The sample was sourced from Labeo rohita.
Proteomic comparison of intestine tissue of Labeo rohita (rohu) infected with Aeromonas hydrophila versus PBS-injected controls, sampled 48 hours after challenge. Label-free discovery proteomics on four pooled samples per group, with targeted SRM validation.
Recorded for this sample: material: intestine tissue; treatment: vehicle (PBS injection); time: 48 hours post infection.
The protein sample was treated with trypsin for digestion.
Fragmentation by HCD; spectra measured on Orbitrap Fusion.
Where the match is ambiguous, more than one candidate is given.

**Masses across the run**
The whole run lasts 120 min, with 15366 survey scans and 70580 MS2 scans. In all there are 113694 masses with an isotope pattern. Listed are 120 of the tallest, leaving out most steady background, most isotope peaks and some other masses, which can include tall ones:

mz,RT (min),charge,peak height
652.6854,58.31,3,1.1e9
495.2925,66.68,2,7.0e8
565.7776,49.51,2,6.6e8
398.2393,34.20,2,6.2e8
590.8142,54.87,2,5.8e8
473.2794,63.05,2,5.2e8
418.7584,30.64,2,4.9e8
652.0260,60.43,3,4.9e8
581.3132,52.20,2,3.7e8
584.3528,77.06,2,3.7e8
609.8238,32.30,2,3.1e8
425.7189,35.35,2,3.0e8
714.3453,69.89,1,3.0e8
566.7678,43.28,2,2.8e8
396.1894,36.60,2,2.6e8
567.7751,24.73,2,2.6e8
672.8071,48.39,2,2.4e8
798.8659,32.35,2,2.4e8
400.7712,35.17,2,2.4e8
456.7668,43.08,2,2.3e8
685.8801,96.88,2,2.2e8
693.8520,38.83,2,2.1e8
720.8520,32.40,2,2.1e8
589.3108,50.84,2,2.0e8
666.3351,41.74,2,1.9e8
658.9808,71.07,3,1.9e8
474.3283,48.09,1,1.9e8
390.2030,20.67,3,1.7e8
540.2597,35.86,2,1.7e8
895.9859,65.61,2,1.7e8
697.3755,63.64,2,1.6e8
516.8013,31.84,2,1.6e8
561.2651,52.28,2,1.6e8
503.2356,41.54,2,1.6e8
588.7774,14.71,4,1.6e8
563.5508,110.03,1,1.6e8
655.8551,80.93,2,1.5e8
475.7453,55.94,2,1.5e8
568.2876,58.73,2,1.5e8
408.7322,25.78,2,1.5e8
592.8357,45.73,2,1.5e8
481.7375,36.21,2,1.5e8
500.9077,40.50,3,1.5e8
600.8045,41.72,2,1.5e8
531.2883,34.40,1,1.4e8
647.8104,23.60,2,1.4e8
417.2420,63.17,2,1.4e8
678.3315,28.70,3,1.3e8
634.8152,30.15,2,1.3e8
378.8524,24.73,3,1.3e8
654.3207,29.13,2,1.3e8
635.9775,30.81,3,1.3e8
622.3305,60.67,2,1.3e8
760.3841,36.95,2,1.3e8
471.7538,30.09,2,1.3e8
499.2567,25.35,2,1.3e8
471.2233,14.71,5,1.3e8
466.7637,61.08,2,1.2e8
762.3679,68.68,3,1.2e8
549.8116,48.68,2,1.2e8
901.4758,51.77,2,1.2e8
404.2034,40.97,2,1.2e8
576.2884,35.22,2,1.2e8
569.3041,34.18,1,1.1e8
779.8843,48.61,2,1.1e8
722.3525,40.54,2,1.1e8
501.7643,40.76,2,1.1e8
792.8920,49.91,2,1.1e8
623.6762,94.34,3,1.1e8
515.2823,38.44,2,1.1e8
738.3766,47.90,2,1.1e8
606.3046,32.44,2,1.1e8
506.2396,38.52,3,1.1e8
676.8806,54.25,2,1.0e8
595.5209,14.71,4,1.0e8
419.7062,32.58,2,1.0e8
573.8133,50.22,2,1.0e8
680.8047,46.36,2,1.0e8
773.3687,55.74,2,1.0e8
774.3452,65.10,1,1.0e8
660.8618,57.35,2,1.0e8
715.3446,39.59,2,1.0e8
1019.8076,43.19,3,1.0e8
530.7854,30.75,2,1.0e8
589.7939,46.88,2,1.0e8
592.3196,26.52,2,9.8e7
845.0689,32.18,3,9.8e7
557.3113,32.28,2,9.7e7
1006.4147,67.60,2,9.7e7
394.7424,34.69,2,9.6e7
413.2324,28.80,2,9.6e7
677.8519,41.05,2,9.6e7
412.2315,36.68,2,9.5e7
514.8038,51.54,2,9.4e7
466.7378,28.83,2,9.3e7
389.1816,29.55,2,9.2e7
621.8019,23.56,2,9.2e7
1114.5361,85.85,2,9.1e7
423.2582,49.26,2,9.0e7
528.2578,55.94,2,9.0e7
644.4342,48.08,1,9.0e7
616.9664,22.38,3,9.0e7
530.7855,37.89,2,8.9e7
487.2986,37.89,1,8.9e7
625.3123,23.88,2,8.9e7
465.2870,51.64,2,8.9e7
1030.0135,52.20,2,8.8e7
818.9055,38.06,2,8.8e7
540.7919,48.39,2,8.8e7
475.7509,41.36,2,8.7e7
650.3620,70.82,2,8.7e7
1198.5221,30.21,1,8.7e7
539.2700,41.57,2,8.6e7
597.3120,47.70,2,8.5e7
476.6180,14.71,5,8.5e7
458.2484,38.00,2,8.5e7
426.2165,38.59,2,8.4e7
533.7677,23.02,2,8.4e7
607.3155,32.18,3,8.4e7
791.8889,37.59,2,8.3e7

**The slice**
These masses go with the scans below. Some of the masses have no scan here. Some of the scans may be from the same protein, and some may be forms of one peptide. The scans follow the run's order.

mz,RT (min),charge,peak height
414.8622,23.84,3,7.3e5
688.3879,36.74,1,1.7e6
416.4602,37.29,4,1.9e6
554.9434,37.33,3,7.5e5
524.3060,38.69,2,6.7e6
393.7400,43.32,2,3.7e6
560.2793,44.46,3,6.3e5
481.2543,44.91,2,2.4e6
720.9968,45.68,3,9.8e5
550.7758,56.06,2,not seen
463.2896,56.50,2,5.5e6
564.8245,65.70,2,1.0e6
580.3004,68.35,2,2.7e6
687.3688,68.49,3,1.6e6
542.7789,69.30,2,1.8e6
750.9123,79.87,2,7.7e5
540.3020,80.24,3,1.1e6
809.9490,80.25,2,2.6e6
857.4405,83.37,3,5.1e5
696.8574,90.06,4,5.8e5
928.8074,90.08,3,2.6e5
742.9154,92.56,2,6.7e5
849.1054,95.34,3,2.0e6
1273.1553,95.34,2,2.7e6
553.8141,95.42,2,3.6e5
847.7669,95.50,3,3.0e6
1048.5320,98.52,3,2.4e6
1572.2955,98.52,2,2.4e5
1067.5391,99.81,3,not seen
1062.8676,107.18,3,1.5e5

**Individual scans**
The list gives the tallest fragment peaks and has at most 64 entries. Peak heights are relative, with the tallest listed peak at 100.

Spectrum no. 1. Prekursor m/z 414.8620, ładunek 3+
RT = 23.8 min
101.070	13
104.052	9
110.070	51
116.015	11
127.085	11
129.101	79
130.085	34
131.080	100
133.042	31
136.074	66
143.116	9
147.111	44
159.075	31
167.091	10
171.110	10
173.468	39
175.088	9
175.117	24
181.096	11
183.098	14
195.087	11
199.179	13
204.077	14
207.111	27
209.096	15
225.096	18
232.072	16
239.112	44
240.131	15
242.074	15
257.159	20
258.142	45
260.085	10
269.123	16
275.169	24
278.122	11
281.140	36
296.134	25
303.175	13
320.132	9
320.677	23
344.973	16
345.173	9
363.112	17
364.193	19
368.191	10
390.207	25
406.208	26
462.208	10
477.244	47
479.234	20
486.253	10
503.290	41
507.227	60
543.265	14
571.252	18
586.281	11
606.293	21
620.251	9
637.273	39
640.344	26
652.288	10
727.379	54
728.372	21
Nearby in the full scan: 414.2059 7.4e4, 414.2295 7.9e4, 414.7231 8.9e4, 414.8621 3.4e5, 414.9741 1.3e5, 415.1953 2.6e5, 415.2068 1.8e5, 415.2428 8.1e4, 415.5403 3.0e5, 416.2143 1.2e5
Peak annotations: y1 +K (147.111), y2 +Q (275.169), y3 +M (406.208), y4 +A (477.244), y5 +C[Carbamidomethyl] (637.273), b2 +TH (239.112), b3 +G (296.134), b5 +PN (507.227), b6 +V (606.293), y1-H2O (129.101), y1-NH3 (130.085), y2-H2O (257.159), y2-NH3 (258.142), y5-NH3 (620.251), b3-H2O (278.122), a5 (479.234), internal GPN (269.123), internal C[Carbamidomethyl]AM (363.112), internal GPNV (368.191), imm(Q) (101.070), imm(M) (104.052), imm(H) (110.070), imm(C(cam)) (133.042)
Best match: THGPNVC[Carbamidomethyl]AMQK 0.99
From: Transforming growth factor-beta-induced protein ig-h3 (ROHU_014466, A0A498NUS4)
Likely interfering peptide: SADGSVSHITNR, 3+, precursor 415.21. Ions: b2 (159.075), y1 (175.117), y3 (390.207), y4 (503.290), y5 (640.344), y6 (727.379)

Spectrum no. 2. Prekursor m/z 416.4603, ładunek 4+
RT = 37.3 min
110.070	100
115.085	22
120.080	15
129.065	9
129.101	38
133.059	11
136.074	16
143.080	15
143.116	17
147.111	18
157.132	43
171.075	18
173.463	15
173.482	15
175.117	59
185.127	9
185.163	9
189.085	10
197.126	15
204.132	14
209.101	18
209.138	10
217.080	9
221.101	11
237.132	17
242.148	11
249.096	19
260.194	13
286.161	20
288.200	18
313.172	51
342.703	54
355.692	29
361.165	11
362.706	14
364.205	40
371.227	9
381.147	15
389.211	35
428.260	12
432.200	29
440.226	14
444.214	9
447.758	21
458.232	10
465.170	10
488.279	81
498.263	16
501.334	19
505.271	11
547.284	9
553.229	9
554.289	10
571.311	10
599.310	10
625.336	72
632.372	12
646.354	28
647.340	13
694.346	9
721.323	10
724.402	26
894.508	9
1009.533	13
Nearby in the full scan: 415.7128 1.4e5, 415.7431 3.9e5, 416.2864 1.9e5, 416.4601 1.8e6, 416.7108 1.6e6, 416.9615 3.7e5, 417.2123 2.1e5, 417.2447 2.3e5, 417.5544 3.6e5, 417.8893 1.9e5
Peak annotations: y1 +R (175.117), y3 +VD (389.211), y4 +V (488.279), y5 +H (625.336), y5²⁺ (313.172), y6 +V (724.402), y6²⁺ (362.706), y8 +GI (894.508), y8²⁺ (447.758), y9 +N[Deamidated] (1009.533), y9²⁺ (505.271), y12³⁺ +HAT (440.226), b2 +TD (217.080), b5 +QHA (553.229), y10-NH3²⁺ (547.284), b4-NH3 (465.170), a2 (189.085), internal HA (209.101), internal VH-CO (209.138), internal VH (237.132), internal DQH (381.147), imm(H) (110.070)
Best match: TDQHATN[Deamidated]GIVHVVDR 0.99
From: Transforming growth factor-beta-induced protein ig-h3 (ROHU_014466, A0A498NUS4)

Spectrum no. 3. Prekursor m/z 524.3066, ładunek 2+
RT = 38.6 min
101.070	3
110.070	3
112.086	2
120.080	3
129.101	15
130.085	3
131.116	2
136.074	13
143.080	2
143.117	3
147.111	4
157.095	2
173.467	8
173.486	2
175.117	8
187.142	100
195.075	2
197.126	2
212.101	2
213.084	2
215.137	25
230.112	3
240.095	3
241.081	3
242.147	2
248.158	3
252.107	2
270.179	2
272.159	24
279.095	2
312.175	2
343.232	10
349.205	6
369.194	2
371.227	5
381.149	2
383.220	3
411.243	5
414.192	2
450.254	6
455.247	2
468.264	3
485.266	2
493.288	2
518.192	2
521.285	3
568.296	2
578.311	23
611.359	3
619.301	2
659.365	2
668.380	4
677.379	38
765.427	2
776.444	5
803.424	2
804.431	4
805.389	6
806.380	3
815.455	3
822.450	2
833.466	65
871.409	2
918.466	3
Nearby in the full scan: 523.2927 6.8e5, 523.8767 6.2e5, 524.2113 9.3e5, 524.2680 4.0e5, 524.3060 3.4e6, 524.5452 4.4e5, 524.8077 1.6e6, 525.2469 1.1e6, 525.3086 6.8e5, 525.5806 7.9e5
Peak annotations: y1 +K (147.111), y2 +T (248.158), y3 +T (349.205), y4 +T (450.254), y5 +A (521.285), y6 +G (578.311), y7 +V (677.379), y8 +V (776.444), y9 +G (833.466), b2 +TL (215.137), b3 +G (272.159), b4 +V (371.227), y1-H2O (129.101), y1-NH3 (130.085), y7-H2O (659.365), y9-H2O (815.455), b2-H2O (197.126), a2 (187.142), a4 (343.232), internal GV (157.095), internal GAT-H2O (212.101), internal GAT (230.112), internal LGV (270.179)
Best match: TLGVVGATTTK 0.99
From: Transforming growth factor-beta-induced protein ig-h3 (ROHU_014466, A0A498NUS4)

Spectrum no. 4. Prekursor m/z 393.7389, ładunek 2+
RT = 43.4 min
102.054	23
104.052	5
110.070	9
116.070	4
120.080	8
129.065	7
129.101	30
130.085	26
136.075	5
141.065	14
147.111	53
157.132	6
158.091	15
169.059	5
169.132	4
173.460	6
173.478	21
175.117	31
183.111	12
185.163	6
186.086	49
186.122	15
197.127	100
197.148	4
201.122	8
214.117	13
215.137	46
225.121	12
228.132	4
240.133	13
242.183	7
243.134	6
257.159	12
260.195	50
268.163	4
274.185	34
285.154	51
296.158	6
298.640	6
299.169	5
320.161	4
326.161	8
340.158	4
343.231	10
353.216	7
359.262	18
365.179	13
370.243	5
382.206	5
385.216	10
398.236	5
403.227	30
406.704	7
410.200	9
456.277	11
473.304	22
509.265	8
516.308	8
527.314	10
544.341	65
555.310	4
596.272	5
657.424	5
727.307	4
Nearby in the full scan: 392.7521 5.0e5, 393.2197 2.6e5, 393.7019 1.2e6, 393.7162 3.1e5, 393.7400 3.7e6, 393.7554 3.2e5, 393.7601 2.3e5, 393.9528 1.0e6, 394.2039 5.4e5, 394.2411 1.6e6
Peak annotations: y1 +K (147.111), y2 +L (260.195), y3 +V (359.262), y4 +N (473.304), y5 +A (544.341), y6 +L (657.424), b2 +EL (243.134), y1-H2O (129.101), y1-NH3 (130.085), y2-H2O (242.183), y4-NH3 (456.277), y5-NH3 (527.314), b2-H2O (225.121), b3-H2O (296.158), b4-H2O (410.200), b5-H2O (509.265), a1 (102.054), a2 (215.137), internal ANV (285.154), internal LAN (299.169), internal LANV (398.236)
Best match: ELANVLK 0.99
From: Transforming growth factor-beta-induced protein ig-h3 (ROHU_014466, A0A498NUS4)

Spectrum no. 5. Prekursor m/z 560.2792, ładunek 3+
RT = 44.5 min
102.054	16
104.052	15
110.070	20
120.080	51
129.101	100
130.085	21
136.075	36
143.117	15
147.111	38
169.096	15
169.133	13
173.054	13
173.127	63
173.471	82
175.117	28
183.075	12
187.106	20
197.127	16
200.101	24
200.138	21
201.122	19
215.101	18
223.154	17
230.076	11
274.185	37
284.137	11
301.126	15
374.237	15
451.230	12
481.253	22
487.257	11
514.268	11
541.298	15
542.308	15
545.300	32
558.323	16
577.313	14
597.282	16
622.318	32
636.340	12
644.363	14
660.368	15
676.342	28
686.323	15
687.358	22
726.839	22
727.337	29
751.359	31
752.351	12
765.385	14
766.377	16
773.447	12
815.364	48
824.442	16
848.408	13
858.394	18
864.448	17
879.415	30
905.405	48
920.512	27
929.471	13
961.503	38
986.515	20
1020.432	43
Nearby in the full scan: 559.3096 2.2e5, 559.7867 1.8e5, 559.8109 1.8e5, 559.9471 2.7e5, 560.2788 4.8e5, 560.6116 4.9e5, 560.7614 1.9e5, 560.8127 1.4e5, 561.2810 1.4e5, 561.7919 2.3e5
Peak annotations: y1 +K (147.111), y4 +GGL (374.237), y6 +TM[Oxidation] (622.318), y7 +E (751.359), y8 +L (864.448), b2 +SL (201.122), b6 (686.323), b7 +E (815.364), y1-H2O (129.101), y1-NH3 (130.085), y6-CH4SO (558.323), y7-CH4SO (687.358), a2 (173.127), imm(E) (102.054), imm(M) (104.052), imm(H) (110.070), imm(Y) (136.075)
Best match: SLYHGQELETM[Oxidation]GGLK 0.90
From: Transforming growth factor-beta-induced protein ig-h3 (ROHU_014466, A0A498NUS4)

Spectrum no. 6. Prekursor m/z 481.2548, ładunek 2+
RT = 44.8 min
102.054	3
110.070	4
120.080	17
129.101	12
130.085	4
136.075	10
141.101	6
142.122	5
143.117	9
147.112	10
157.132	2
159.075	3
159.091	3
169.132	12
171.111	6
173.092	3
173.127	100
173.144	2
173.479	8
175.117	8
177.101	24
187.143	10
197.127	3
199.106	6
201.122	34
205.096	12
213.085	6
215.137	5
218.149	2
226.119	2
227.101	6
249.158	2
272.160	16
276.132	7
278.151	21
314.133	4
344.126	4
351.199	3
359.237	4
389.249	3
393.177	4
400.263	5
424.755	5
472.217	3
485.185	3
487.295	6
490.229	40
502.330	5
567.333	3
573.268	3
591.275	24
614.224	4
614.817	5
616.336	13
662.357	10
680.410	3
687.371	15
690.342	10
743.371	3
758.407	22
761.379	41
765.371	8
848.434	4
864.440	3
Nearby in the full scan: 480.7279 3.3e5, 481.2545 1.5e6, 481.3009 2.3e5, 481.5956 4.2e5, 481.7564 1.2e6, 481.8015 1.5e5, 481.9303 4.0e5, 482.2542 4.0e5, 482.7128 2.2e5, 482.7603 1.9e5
Peak annotations: y1 +K (147.112), y2 +M (278.151), y3 +D (393.177), y4 +P (490.229), y5 +T (591.275), y6 +V (690.342), y7 +A (761.379), b2 +SL (201.122), b3 +A (272.160), y1-H2O (129.101), y1-NH3 (130.085), y4-H2O (472.217), y5-H2O (573.268), y7-H2O (743.371), a2 (173.127), internal AV-CO (143.117), internal AV (171.111), internal TP (199.106), internal PD (213.085), internal TPD (314.133), internal PDM (344.126)
Best match: SLAVTPDMK 0.99
From: Transforming growth factor-beta-induced protein ig-h3 (ROHU_014466, A0A498NUS4)

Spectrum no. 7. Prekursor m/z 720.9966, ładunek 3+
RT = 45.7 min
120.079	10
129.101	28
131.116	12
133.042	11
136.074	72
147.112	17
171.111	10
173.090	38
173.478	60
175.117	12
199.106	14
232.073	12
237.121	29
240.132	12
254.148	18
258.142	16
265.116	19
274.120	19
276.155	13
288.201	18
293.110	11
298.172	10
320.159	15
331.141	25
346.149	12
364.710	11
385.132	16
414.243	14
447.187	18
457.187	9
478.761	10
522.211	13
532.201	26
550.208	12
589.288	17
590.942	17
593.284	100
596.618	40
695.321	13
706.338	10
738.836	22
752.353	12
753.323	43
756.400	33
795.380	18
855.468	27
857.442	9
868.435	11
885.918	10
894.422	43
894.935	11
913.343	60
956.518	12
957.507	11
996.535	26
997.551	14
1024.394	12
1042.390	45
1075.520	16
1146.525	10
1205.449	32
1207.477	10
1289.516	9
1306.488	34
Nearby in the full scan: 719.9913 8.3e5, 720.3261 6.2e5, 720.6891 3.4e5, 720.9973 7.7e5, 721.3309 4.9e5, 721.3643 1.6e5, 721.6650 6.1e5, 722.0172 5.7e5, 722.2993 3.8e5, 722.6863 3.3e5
Peak annotations: y1 +K (147.112), y2 +E (276.155), y5 +PGY (593.284), y6 +C[Carbamidomethyl] (753.323), y7 +C[Carbamidomethyl] (913.343), y8 +E (1042.390), y9 +Y (1205.449), y10 +T (1306.488), b2 +IC[Carbamidomethyl] (274.120), b3 +G (331.141), b7 (756.400), b8 +V (855.468), b9 +T (956.518), b9²⁺ (478.761), y1-H2O (129.101), y2-H2O (258.142), internal PT-CO (171.111), internal PT (199.106), internal TY-CO (237.121), internal TY (265.116), internal YE (293.110), internal PTV (298.172), internal C[Carbamidomethyl]GK (346.149), imm(C(cam)) (133.042), imm(Y) (136.074)
Best match: IC[Carbamidomethyl]GKPTVVTYEC[Carbamidomethyl]C[Carbamidomethyl]PGYEK 0.99
From: Transforming growth factor-beta-induced protein ig-h3 (ROHU_014466, A0A498NUS4)

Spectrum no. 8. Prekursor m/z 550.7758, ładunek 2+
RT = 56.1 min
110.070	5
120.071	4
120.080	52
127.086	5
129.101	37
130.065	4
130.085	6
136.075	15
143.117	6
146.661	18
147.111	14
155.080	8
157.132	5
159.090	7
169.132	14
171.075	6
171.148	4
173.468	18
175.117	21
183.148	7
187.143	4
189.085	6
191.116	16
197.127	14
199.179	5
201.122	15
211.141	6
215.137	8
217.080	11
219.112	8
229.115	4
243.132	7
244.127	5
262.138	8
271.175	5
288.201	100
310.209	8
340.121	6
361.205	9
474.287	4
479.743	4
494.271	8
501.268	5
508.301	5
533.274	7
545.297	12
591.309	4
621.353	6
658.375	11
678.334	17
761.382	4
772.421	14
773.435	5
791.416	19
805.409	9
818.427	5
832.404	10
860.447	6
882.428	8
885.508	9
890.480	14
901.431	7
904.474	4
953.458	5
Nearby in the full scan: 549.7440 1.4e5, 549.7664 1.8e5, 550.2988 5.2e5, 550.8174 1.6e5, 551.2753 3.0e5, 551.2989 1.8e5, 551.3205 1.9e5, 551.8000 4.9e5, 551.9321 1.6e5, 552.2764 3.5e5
Peak annotations: y1 +K (147.111), y2 +D (262.138), y3 +V (361.205), y4 +I (474.287), y5 +F (621.353), y7 +NM[Oxidation] (882.428), y8 +A (953.458), b2 +FA (219.112), y1-H2O (129.101), y1-NH3 (130.085), y2-H2O (244.127), y7-CH4SO (818.427), a2 (191.116), imm(F) (120.080)
Best match: FANM[Oxidation]FIVDK 0.99
From: Transforming growth factor-beta-induced protein ig-h3 (ROHU_014466, A0A498NUS4)

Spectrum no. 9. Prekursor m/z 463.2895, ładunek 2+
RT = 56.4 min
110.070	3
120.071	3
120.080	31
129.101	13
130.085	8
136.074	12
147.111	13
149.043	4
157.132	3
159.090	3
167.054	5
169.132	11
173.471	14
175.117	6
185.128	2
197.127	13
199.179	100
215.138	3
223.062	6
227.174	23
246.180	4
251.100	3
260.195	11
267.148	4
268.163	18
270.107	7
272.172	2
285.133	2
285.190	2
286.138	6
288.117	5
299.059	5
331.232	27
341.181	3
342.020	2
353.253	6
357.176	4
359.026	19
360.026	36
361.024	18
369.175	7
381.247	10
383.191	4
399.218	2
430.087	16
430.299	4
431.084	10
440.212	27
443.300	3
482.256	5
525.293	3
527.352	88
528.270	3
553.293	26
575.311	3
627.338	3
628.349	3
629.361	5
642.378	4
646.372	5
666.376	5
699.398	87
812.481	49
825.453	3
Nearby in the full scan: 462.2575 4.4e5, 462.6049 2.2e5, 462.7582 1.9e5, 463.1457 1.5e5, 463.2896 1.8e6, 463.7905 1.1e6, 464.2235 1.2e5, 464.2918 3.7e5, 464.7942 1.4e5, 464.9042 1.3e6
Peak annotations: y1 +K (147.111), y2 +L (260.195), y3 +A (331.232), y4 +V (430.299), y5 +P (527.352), y6 +D (642.378), y7 +G (699.398), y8 +L (812.481), b2 +IL (227.174), b4 +GD (399.218), b7 +PVA (666.376), y1-H2O (129.101), y1-NH3 (130.085), a2 (199.179), internal AL-CO (157.132), internal PV-CO (169.132), internal AL (185.128), internal PV (197.127), internal PVA (268.163), internal GDP (270.107), internal LGD (286.138), internal GDPV (369.175), internal PVAL (381.247), internal LGDP (383.191)
Best match: ILGDPVALK 0.99
From: Transforming growth factor-beta-induced protein ig-h3 (ROHU_014466, A0A498NUS4)

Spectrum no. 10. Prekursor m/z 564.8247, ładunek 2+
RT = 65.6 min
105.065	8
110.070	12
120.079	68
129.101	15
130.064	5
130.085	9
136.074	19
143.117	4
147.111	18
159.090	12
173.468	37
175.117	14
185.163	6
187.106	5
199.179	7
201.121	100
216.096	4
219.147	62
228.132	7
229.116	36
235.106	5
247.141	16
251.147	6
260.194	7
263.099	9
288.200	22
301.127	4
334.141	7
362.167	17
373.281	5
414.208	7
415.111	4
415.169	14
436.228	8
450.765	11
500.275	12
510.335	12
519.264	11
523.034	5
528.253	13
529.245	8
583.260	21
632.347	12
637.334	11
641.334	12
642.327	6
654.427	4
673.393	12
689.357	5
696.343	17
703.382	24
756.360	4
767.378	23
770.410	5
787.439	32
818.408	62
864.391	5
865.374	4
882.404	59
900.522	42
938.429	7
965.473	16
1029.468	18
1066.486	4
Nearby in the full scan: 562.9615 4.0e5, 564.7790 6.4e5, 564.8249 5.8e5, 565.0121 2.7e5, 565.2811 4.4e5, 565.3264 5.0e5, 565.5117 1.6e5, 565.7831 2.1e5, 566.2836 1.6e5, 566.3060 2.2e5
Peak annotations: y1 +K (147.111), y2 +L (260.194), y3 +I (373.281), y4 +H (510.335), y5 +Y (673.393), y6 +N (787.439), y7 +L (900.522), y7²⁺ (450.765), b2 +DL (229.116), b6 (756.360), y1-H2O (129.101), y1-NH3 (130.085), y6-NH3 (770.410), a2 (201.121), internal YHI (414.208), internal NYH (415.169), internal LNYH (528.253), imm(H) (110.070), imm(Y) (136.074)
Best match: DLLNYHILK 0.99
From: Transforming growth factor-beta-induced protein ig-h3 (ROHU_014466, A0A498NUS4)
Likely interfering peptide: VFDAIM[Oxidation]NFR, 2+, precursor 564.78. Ions: y1 (175.117), b2 (247.141), b3 (362.167), y3 (436.228), y4 (583.260), y5 (696.343), y6 (767.378), y7 (882.404), y8 (1029.468)

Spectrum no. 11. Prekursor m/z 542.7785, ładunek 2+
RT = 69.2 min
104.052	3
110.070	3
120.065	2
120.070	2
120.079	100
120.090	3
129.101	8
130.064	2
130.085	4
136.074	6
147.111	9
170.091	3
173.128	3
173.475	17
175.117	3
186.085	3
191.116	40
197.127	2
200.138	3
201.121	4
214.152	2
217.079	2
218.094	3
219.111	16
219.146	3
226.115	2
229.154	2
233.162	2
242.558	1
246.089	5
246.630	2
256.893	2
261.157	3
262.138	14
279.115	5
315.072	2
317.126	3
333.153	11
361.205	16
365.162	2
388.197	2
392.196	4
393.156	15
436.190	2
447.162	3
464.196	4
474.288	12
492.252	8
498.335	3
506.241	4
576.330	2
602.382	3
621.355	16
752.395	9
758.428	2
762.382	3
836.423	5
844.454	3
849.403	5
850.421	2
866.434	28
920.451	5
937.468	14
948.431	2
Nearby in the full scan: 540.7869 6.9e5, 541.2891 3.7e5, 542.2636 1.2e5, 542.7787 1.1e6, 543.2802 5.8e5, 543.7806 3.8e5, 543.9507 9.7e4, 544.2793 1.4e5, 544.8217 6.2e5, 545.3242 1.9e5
Compared with scan 8, this peptide measures about 15.99 Da lighter. Recurring here: that scan's b2, y1, y2, y3, y4 and y5. Shifted by that mass: that scan's y7 to 866.434, y8 to 937.468.
Peak annotations: y1 +K (147.111), y2 +D (262.138), y3 +V (361.205), y4 +I (474.288), y5 +F (621.355), y6 +M (752.395), y7 +N (866.434), y8 +A (937.468), b2 +FA (219.111), b3 +N (333.153), b4 +M (464.196), y1-H2O (129.101), y1-NH3 (130.085), y7-NH3 (849.403), y8-NH3 (920.451), b4-NH3 (447.162), a2 (191.116), internal AN (186.085), internal NM-CO (218.094), internal FI-CO (233.162), internal NM (246.089), internal FI (261.157), internal MF (279.115), internal ANM (317.126), internal MFI (392.196), internal NMF (393.156), internal NMFI (506.241), imm(M) (104.052), imm(F) (120.079)
Best match: FANMFIVDK 0.99
From: Transforming growth factor-beta-induced protein ig-h3 (ROHU_014466, A0A498NUS4)

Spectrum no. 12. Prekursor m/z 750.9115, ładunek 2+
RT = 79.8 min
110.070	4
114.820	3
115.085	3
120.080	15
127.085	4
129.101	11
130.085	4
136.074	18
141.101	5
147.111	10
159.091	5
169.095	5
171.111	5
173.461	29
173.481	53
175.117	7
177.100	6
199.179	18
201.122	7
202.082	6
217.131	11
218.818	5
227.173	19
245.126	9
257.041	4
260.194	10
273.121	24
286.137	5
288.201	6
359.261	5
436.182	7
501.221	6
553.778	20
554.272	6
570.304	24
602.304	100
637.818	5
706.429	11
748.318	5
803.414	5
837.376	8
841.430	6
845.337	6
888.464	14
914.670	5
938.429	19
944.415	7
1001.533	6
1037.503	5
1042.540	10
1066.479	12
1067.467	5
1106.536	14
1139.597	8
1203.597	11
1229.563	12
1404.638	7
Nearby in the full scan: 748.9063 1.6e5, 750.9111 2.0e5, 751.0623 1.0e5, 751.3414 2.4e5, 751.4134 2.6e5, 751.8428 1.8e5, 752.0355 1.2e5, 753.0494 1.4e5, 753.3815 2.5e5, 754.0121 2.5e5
Peak annotations: y1 +K (147.111), y2 +L (260.194), y3 +V (359.261), y10 (1106.536), y10²⁺ (553.778), y11 +P (1203.597), y11²⁺ (602.304), y12²⁺ +A (637.818), b2 +LL (227.173), y1-H2O (129.101), y1-NH3 (130.085), y11-CH4SO (1139.597), y11-CH4SO²⁺ (570.304), a2 (199.179)
Best match: LLAPPM[Oxidation]GTVMDVLK 0.45; else LLAPPMGTVM[Oxidation]DVLK 0.40
From: Transforming growth factor-beta-induced protein ig-h3 (ROHU_014466, A0A498NUS4)

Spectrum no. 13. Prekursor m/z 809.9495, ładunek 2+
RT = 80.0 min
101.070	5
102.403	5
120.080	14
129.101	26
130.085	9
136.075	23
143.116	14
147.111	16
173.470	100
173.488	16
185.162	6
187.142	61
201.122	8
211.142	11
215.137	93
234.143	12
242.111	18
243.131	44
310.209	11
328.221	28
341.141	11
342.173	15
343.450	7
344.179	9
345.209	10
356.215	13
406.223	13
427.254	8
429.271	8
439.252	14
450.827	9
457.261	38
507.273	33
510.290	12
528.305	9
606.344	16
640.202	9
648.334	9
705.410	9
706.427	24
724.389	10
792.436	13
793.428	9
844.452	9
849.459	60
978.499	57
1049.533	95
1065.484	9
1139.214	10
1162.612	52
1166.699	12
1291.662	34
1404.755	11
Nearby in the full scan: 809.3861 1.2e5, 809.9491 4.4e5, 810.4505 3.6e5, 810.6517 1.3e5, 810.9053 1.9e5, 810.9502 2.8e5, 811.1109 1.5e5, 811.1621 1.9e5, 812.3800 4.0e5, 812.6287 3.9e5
Peak annotations: y1 +K (147.111), y2 +S (234.143), y4 +TA (406.223), y5 +T (507.273), y6 +V (606.344), y7 +V (705.410), y8 +S (792.436), y9 +G (849.459), y10 +E (978.499), y11 +A (1049.533), y12 +L (1162.612), y13 +E (1291.662), y14 +L (1404.755), b2 +TL (215.137), b3 +L (328.221), b4 +E (457.261), y1-H2O (129.101), y1-NH3 (130.085), b3-H2O (310.209), b4-H2O (439.252), a2 (187.142), internal VT (201.122), internal LE (243.131), internal LLE (356.215), internal LELA (427.254)
Best match: TLLELAEGSVVTTASK 0.99
From: Transforming growth factor-beta-induced protein ig-h3 (ROHU_014466, A0A498NUS4)

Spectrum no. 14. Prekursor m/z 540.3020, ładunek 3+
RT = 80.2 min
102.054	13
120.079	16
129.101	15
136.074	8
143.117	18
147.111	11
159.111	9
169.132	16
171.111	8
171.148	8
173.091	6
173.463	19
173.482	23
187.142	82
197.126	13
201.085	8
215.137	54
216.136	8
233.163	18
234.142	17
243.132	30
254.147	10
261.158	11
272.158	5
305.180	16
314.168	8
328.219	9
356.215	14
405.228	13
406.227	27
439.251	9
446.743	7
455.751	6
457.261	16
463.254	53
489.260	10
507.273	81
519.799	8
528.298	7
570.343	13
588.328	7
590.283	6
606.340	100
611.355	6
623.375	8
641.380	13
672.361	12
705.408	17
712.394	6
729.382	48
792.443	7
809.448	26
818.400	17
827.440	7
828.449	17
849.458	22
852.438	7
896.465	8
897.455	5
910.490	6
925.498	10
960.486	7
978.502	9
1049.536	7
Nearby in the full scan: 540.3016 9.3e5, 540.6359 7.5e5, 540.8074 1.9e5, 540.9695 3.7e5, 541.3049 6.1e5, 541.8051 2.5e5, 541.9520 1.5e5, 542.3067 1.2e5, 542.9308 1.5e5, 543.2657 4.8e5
Same neutral mass as scan 13, in a different charge state and at about the same time. Recurring here: that scan's y4, y5, y6, y7, y8, y9, y10 and y11.
Peak annotations: y1 +K (147.111), y2 +S (234.142), y3 +A (305.180), y4 +T (406.227), y5 +T (507.273), y6 +V (606.340), y7 +V (705.408), y8 +S (792.443), y9 +G (849.458), y10 +E (978.502), y11 +A (1049.536), b2 +TL (215.137), b3 +L (328.219), b4 +E (457.261), b5 +L (570.343), b6 +A (641.380), b8 +EG (827.440), y1-H2O (129.101), y5-H2O (489.260), y6-H2O (588.328), y10-H2O (960.486), b2-H2O (197.126), b4-H2O (439.251), b6-H2O (623.375), b9-H2O (896.465), a2 (187.142), internal TA (173.091), internal AE (201.085), internal LE (243.132), internal ELA (314.168), internal LLE (356.215), imm(E) (102.054)
Best match: TLLELAEGSVVTTASK 0.99
From: Transforming growth factor-beta-induced protein ig-h3 (ROHU_014466, A0A498NUS4)

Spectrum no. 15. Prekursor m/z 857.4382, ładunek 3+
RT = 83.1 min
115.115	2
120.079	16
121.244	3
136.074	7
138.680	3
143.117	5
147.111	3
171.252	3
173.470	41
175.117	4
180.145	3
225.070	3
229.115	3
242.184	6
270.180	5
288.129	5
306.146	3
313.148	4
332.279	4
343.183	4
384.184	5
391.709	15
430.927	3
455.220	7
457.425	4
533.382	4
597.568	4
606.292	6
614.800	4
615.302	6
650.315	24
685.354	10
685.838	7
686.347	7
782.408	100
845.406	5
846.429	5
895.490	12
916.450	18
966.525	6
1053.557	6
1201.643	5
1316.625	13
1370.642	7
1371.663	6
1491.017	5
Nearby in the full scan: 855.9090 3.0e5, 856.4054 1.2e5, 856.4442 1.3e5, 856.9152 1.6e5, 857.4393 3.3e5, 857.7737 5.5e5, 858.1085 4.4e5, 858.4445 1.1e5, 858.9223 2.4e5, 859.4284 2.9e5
Peak annotations: y1 +R (175.117), y6 (685.354), y6²⁺ (343.183), y7 +P (782.408), y7²⁺ (391.709), y8 +I (895.490), y9 +A (966.525), y10 +S (1053.557), b7 (845.406), b8 +A (916.450), b11²⁺ +PTN (614.800), b12²⁺ +A (650.315), b13 +A (1370.642), b13²⁺ (685.838), b11-NH3²⁺ (606.292), internal DL (229.115), internal PTN (313.148), internal APTN (384.184), internal PTNAA (455.220), imm(F) (120.079), imm(Y) (136.074), b11²⁺ M+1 (615.302)
Best match: KGTYTFFAPTNAAFSAIPPADLNR 0.90
From: Transforming growth factor-beta-induced protein ig-h3 (ROHU_014466, A0A498NUS4)

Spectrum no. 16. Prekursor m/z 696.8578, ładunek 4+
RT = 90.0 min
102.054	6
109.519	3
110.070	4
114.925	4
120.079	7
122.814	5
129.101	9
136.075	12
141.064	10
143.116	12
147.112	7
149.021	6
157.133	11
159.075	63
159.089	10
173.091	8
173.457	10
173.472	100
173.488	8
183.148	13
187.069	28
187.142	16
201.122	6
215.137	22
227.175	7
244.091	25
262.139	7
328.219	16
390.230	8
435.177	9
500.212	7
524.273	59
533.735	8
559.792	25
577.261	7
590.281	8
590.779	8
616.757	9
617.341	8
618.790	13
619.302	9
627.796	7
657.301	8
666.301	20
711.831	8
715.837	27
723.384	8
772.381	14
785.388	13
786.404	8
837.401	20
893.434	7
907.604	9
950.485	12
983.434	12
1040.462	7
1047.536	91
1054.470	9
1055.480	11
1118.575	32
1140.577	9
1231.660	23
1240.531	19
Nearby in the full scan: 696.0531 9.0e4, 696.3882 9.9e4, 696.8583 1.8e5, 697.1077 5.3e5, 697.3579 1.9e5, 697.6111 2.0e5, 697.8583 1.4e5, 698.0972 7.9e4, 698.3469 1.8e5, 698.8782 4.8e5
Peak annotations: y1 +K (147.112), y2 +D (262.139), y3 +K (390.230), y7 (837.401), y8 +L (950.485), y9 +P (1047.536), y9²⁺ (524.273), y10 +A (1118.575), y10²⁺ (559.792), y11 +L (1231.660), b2 +DA (187.069), b3 +G (244.091), b11 (1040.462), b13 +EA (1240.531), y1-H2O (129.101), b15-H2O²⁺ (711.831), a2 (159.075), internal TL-CO (187.142), internal LS (201.122), internal TL (215.137), internal LL (227.175), internal TLL (328.219), imm(E) (102.054), imm(H) (110.070), imm(F) (120.079)
Best match: DAGLSDHLSGSEAVTLLAPLNDAFKDK 0.90
From: Transforming growth factor-beta-induced protein ig-h3 (ROHU_014466, A0A498NUS4)

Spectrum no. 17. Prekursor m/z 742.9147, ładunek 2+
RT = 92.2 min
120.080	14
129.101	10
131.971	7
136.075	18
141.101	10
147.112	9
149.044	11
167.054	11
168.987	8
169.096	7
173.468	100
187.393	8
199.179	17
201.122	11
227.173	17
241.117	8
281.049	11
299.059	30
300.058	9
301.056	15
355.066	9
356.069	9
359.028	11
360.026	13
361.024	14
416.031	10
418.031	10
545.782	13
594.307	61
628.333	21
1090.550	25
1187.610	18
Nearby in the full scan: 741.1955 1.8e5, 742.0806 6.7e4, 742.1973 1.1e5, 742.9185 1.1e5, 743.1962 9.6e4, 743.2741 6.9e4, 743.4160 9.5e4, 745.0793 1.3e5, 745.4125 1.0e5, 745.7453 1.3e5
Peak annotations: y1 +K (147.112), y10 (1090.550), y10²⁺ (545.782), y11 +P (1187.610), y11²⁺ (594.307), b2 +LL (227.173), y1-H2O (129.101), a2 (199.179)
Best match: LLAPPMGTVMDVLK 0.90
From: Transforming growth factor-beta-induced protein ig-h3 (ROHU_014466, A0A498NUS4)

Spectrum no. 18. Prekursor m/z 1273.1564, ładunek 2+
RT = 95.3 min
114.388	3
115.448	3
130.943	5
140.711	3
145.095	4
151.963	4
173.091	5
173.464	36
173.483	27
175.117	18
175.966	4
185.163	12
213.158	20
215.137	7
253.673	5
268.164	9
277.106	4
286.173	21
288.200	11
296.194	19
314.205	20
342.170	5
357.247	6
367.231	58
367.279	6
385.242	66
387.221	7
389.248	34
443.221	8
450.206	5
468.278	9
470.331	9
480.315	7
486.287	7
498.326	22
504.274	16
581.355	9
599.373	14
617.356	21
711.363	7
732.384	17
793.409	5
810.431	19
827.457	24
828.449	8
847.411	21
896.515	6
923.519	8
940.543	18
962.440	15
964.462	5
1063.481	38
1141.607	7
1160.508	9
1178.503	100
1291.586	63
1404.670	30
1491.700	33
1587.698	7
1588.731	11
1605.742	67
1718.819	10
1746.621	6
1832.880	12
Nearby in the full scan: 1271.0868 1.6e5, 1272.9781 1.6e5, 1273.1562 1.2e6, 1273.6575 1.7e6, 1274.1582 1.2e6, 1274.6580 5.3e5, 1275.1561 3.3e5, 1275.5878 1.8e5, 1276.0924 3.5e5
Peak annotations: y1 +R (175.117), y2 +L (288.200), y3 +T (389.248), y4 +D (504.274), y5 +L (617.356), y6 +D (732.384), y7 +D (847.411), y8 +D (962.440), y9 +T (1063.481), y10 +D (1178.503), y11 +I (1291.586), y12 +L (1404.670), y13 +S (1491.700), y14 +N (1605.742), y15 +I (1718.819), y16 +N (1832.880), b2 +VI (213.158), b3 +T (314.205), b4 +A (385.242), b5 +I (498.326), b6 +T (599.373), b8 +NN (827.457), b9 +I (940.543), b11 +NS (1141.607), y10-H2O (1160.508), y14-NH3 (1588.731), b3-H2O (296.194), b4-H2O (367.231), b5-H2O (480.315), b6-H2O (581.355), b8-NH3 (810.431), b9-NH3 (923.519), a2 (185.163), a4 (357.247), a5 (470.331), internal TA-CO (145.095), internal TA (173.091), internal IT (215.137), internal ITA-H2O (268.164), internal ITA (286.173), internal TAIT (387.221), internal ITNN (443.221)
Best match: VITAITNNINSLIDTDDDLDTLR 0.99
From: Transforming growth factor-beta-induced protein ig-h3 (ROHU_014466, A0A498NUS4)

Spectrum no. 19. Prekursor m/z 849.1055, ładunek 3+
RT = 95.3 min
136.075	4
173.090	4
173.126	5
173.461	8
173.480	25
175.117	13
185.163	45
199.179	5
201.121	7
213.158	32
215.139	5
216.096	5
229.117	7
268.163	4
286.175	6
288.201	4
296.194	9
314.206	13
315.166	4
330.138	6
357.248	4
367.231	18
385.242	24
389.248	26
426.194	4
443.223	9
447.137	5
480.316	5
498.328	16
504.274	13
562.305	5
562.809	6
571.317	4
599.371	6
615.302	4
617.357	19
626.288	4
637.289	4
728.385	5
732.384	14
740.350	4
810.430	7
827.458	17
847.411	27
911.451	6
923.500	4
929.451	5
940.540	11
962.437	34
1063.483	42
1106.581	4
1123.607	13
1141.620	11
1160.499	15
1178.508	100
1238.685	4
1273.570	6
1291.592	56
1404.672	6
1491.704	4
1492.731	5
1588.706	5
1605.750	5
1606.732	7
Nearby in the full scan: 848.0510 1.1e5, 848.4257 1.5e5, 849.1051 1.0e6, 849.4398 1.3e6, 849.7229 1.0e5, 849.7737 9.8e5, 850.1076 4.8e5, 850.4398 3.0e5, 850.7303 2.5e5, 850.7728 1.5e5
The same neutral mass as scan 18, at another charge and at about the same time. Recurring here: that scan's y7, y8, y9, y10, y11, y12, y13 and y14.
Peak annotations: y1 +R (175.117), y2 +L (288.201), y3 +T (389.248), y4 +D (504.274), y5 +L (617.357), y6 +D (732.384), y7 +D (847.411), y8 +D (962.437), y9 +T (1063.483), y10 +D (1178.508), y11 +I (1291.592), y12 +L (1404.672), y13 +S (1491.704), y14 +N (1605.750), b2 +VI (213.158), b3 +T (314.206), b4 +A (385.242), b5 +I (498.328), b6 +T (599.371), b8 +NN (827.458), b9 +I (940.540), b11 +NS (1141.620), y10-H2O (1160.499), y11-H2O²⁺ (637.289), b3-H2O (296.194), b4-H2O (367.231), b5-H2O (480.316), b8-NH3 (810.430), b11-H2O (1123.607), a2 (185.163), a4 (357.248), internal TA (173.090), internal SL-CO (173.126), internal SL (201.121), internal IT (215.139), internal TN (216.096), internal ID (229.117), internal ITA-H2O (268.163), internal ITA (286.175), internal INS (315.166), internal TNN (330.138), internal ITNN (443.223)
Best match: VITAITNNINSLIDTDDDLDTLR 0.99
From: Transforming growth factor-beta-induced protein ig-h3 (ROHU_014466, A0A498NUS4)

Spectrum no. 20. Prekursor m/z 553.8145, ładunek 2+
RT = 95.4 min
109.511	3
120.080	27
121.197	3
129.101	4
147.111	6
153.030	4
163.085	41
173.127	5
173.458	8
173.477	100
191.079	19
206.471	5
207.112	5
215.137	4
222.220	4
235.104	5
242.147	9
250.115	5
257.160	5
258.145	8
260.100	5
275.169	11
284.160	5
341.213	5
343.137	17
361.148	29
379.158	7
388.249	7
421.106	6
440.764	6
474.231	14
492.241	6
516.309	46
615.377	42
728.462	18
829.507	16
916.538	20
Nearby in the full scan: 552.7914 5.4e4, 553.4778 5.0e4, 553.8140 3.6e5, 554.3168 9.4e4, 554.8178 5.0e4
Peak annotations: y1 +K (147.111), y2 +Q (275.169), y3 +I (388.249), y5 +GA (516.309), y6 +V (615.377), y7 +L (728.462), y8 +T (829.507), y9 +S (916.538), b1 +[Carbamyl]-F (191.079), b3 +ST (379.158), b4 +L (492.241), y1-H2O (129.101), y2-H2O (257.160), y2-NH3 (258.145), b2-H2O (260.100), b3-H2O (361.148), b4-H2O (474.231), a1 (163.085), a2 (250.115), internal TL (215.137), internal IQ (242.147), internal LVGA (341.213), imm(F) (120.080)
Best match: [Carbamyl]-FSTLVGAIQK 0.90
From: Transforming growth factor-beta-induced protein ig-h3 (ROHU_014466, A0A498NUS4)

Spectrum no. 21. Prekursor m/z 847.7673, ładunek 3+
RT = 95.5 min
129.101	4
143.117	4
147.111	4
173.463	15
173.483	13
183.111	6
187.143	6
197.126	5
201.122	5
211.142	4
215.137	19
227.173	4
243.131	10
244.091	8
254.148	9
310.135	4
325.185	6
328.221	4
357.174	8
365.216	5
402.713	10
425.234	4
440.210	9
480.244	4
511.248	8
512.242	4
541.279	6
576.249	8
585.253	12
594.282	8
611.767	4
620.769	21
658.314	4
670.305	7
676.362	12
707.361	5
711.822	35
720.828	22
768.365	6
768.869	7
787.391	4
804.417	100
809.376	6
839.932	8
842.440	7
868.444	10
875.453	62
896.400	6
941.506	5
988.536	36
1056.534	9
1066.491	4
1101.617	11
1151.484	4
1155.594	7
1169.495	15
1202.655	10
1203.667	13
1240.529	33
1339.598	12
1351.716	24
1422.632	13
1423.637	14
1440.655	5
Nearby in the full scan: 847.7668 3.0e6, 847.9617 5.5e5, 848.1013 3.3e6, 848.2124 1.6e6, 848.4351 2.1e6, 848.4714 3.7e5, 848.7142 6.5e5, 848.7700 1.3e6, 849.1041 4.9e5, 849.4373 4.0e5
Compared with scan 16, the neutral mass is about 243.12 Da lighter. Recurring here: scan 16's b3, b13 and y1. Shifted by that mass, divided by the ion's charge: scan 16's y7 to 594.282 (y5 here), y8 to 707.361 (y6 here), y9 to 804.417 (y7 here), y9²⁺ to 402.713 (y7²⁺ here), y10 to 875.453 (y8 here).
Peak annotations: y1 +K (147.111), y3 +AF (365.216), y3²⁺ (183.111), y4 +D (480.244), y5 +N (594.282), y6 +L (707.361), y7 +P (804.417), y7²⁺ (402.713), y8 +A (875.453), y9 +L (988.536), y10 +L (1101.617), y11 +T (1202.655), b3 +DAG (244.091), b4 +L (357.174), b8 (809.376), b9 +S (896.400), b12 +GSE (1169.495), b12²⁺ (585.253), b13 +A (1240.529), b13²⁺ (620.769), b14 +V (1339.598), b14²⁺ (670.305), b15 +T (1440.655), b15²⁺ (720.828), y1-H2O (129.101), y7-NH3 (787.391), b12-H2O (1151.484), b12-H2O²⁺ (576.249), b13-H2O²⁺ (611.767), b15-H2O (1422.632), b15-H2O²⁺ (711.822), b16-H2O²⁺ (768.365), internal TL-CO (187.143), internal TL-H2O (197.126), internal LS (201.122), internal PL (211.142), internal TL (215.137), internal LL (227.173), internal PLN (325.185), internal TLL (328.221), internal PLND (440.210), internal PLNDA (511.248), internal PLNDAF (658.314), b16-H2O²⁺ M+1 (768.869), y11 M+1 (1203.667), b15-H2O M+1 (1423.637)
Best match: DAGLSDHLSGSEAVTLLAPLNDAFK 0.99
From: Transforming growth factor-beta-induced protein ig-h3 (ROHU_014466, A0A498NUS4)
Likely interfering peptide: EIISPLTTLSGIVVTEGPTEPVVDVTTVHTQR, 4+, precursor 847.96. Ions: b2 (243.131), y4 (541.279), y7 (842.440), y8 (941.506), y9 (1056.534), y10 (1155.594), y12 (1351.716)

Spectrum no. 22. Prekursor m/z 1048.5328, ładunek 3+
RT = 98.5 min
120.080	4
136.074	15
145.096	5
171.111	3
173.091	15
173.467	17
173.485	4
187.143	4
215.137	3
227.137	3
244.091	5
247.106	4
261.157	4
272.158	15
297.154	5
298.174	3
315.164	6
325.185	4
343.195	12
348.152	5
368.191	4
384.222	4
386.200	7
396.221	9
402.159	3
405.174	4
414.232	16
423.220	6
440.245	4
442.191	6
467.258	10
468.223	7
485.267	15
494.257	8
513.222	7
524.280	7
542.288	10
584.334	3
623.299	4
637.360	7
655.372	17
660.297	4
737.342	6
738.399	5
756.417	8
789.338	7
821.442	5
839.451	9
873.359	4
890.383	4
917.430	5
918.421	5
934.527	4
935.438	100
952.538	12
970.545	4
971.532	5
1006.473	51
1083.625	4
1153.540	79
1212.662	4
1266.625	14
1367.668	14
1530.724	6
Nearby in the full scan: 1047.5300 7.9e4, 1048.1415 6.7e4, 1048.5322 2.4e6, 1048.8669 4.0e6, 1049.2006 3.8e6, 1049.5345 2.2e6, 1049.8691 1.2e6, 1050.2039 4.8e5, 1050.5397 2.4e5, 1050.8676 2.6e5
Peak annotations: y3 +FEK (423.220), y4 +A (494.257), y5 +E (623.299), y6 +N (737.342), y8 +PT (935.438), y8²⁺ (468.223), y9 +A (1006.473), y10 +F (1153.540), y11 +I (1266.625), y12 +T (1367.668), y13 +Y (1530.724), b2 +TA (173.091), b3 +V (272.158), b4 +A (343.195), b5 +A (414.232), b6 +A (485.267), b7 +G (542.288), b8 +L (655.372), b9 +T (756.417), b11 +TL (970.545), b12 +L (1083.625), b13 +E (1212.662), y8-H2O (917.430), b4-H2O (325.185), b5-H2O (396.221), b6-H2O (467.258), b7-H2O (524.280), b8-H2O (637.360), b10-H2O (839.451), b11-H2O (952.538), a2 (145.096), internal AV (171.111), internal LT-CO (187.143), internal LT (215.137), internal EN (244.091), internal IF (261.157), internal EAF (348.152), internal NEGT (402.159), internal PTNE (442.191), internal PTNEA (513.222), internal PTNEAF (660.297), imm(F) (120.080), imm(Y) (136.074)
Best match: TAVAAAGLTTLLENEGTYTIFAPTNEAFEK 0.99
From: Transforming growth factor-beta-induced protein ig-h3 (ROHU_014466, A0A498NUS4)

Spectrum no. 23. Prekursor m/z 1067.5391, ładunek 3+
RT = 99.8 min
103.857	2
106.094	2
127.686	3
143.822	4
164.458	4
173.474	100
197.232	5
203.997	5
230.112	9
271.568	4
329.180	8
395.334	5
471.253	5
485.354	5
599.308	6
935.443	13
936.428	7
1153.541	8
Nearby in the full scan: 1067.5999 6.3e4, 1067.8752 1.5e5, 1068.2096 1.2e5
Peak annotations: y8 (935.443), y10 +FA (1153.541), b2 +[Carbamidomethyl]-TA (230.112), b3 +V (329.180), b5 +AA (471.253), b7 +AG (599.308)
Best match: [Carbamidomethyl]-TAVAAAGLTTLLENEGTYTIFAPTNEAFEK 0.40
From: Transforming growth factor-beta-induced protein ig-h3 (ROHU_014466, A0A498NUS4), if the peptide is right

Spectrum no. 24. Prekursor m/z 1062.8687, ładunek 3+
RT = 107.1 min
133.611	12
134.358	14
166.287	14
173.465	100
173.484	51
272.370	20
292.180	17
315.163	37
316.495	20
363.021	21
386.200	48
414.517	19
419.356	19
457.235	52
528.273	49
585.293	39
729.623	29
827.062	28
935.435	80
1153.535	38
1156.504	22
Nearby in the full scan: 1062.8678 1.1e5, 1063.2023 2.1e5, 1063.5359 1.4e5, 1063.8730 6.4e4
Peak annotations: y8 (935.435), y10 +FA (1153.535), b3 +[Carbamyl]-TAV (315.163), b4 +A (386.200), b5 +A (457.235), b6 +A (528.273), b7 +G (585.293)
Best match: [Carbamyl]-TAVAAAGLTTLLENEGTYTIFAPTNEAFEK 0.40
From: Transforming growth factor-beta-induced protein ig-h3 (ROHU_014466, A0A498NUS4), if the peptide is right

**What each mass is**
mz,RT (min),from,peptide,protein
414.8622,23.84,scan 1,THGPNVC[Carbamidomethyl]AMQK,Transforming growth factor-beta-induced protein ig-h3 (A0A498NUS4)
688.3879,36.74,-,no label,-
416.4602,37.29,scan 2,TDQHATN[Deamidated]GIVHVVDR,Transforming growth factor-beta-induced protein ig-h3 (A0A498NUS4)
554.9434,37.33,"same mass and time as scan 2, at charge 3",TDQHATN[Deamidated]GIVHVVDR,Transforming growth factor-beta-induced protein ig-h3 (A0A498NUS4)
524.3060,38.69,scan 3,TLGVVGATTTK,Transforming growth factor-beta-induced protein ig-h3 (A0A498NUS4)
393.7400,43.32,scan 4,ELANVLK,Transforming growth factor-beta-induced protein ig-h3 (A0A498NUS4)
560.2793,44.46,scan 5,SLYHGQELETM[Oxidation]GGLK,Transforming growth factor-beta-induced protein ig-h3 (A0A498NUS4)
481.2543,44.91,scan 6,SLAVTPDMK,Transforming growth factor-beta-induced protein ig-h3 (A0A498NUS4)
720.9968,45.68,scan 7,IC[Carbamidomethyl]GKPTVVTYEC[Carbamidomethyl]C[Carbamidomethyl]PGYEK,Transforming growth factor-beta-induced protein ig-h3 (A0A498NUS4)
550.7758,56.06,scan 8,FANM[Oxidation]FIVDK,Transforming growth factor-beta-induced protein ig-h3 (A0A498NUS4)
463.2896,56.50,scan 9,ILGDPVALK,Transforming growth factor-beta-induced protein ig-h3 (A0A498NUS4)
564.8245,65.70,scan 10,DLLNYHILK,Transforming growth factor-beta-induced protein ig-h3 (A0A498NUS4)
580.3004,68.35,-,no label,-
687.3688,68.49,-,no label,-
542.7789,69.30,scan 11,FANMFIVDK,Transforming growth factor-beta-induced protein ig-h3 (A0A498NUS4)
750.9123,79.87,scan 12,LLAPPM[Oxidation]GTVMDVLK (site uncertain),Transforming growth factor-beta-induced protein ig-h3 (A0A498NUS4)
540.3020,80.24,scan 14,TLLELAEGSVVTTASK,Transforming growth factor-beta-induced protein ig-h3 (A0A498NUS4)
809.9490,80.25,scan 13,TLLELAEGSVVTTASK,Transforming growth factor-beta-induced protein ig-h3 (A0A498NUS4)
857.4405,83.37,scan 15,KGTYTFFAPTNAAFSAIPPADLNR,Transforming growth factor-beta-induced protein ig-h3 (A0A498NUS4)
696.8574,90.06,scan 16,DAGLSDHLSGSEAVTLLAPLNDAFKDK,Transforming growth factor-beta-induced protein ig-h3 (A0A498NUS4)
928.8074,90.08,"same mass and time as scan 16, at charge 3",DAGLSDHLSGSEAVTLLAPLNDAFKDK,Transforming growth factor-beta-induced protein ig-h3 (A0A498NUS4)
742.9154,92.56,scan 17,LLAPPMGTVMDVLK,Transforming growth factor-beta-induced protein ig-h3 (A0A498NUS4)
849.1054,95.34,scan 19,VITAITNNINSLIDTDDDLDTLR,Transforming growth factor-beta-induced protein ig-h3 (A0A498NUS4)
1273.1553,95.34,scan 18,VITAITNNINSLIDTDDDLDTLR,Transforming growth factor-beta-induced protein ig-h3 (A0A498NUS4)
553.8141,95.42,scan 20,[Carbamyl]-FSTLVGAIQK,Transforming growth factor-beta-induced protein ig-h3 (A0A498NUS4)
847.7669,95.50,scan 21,DAGLSDHLSGSEAVTLLAPLNDAFK,Transforming growth factor-beta-induced protein ig-h3 (A0A498NUS4)
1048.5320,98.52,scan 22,TAVAAAGLTTLLENEGTYTIFAPTNEAFEK,Transforming growth factor-beta-induced protein ig-h3 (A0A498NUS4)
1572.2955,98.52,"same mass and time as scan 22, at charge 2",TAVAAAGLTTLLENEGTYTIFAPTNEAFEK,Transforming growth factor-beta-induced protein ig-h3 (A0A498NUS4)
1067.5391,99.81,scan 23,[Carbamidomethyl]-TAVAAAGLTTLLENEGTYTIFAPTNEAFEK (only a guess),"Transforming growth factor-beta-induced protein ig-h3 (A0A498NUS4), if the peptide is right"
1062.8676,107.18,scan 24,[Carbamyl]-TAVAAAGLTTLLENEGTYTIFAPTNEAFEK (only a guess),"Transforming growth factor-beta-induced protein ig-h3 (A0A498NUS4), if the peptide is right"

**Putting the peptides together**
- Scans 1, 2, 3, 4, 5, 6, 7, 8, 9, 10, 11, 12, 13, 14, 15, 16, 17, 18, 19, 20, 21 and 22: 18 peptides of Transforming growth factor-beta-induced protein ig-h3 (ROHU_014466, A0A498NUS4). These scans cover residues 37-47, 67-84, 103-113, 213-280, 289-306, 371-386, 390-425, 441-455, 481-503, 508-517, 527-550 and 557-563 of its 597 residues. Scans 23 and 24 may belong here too.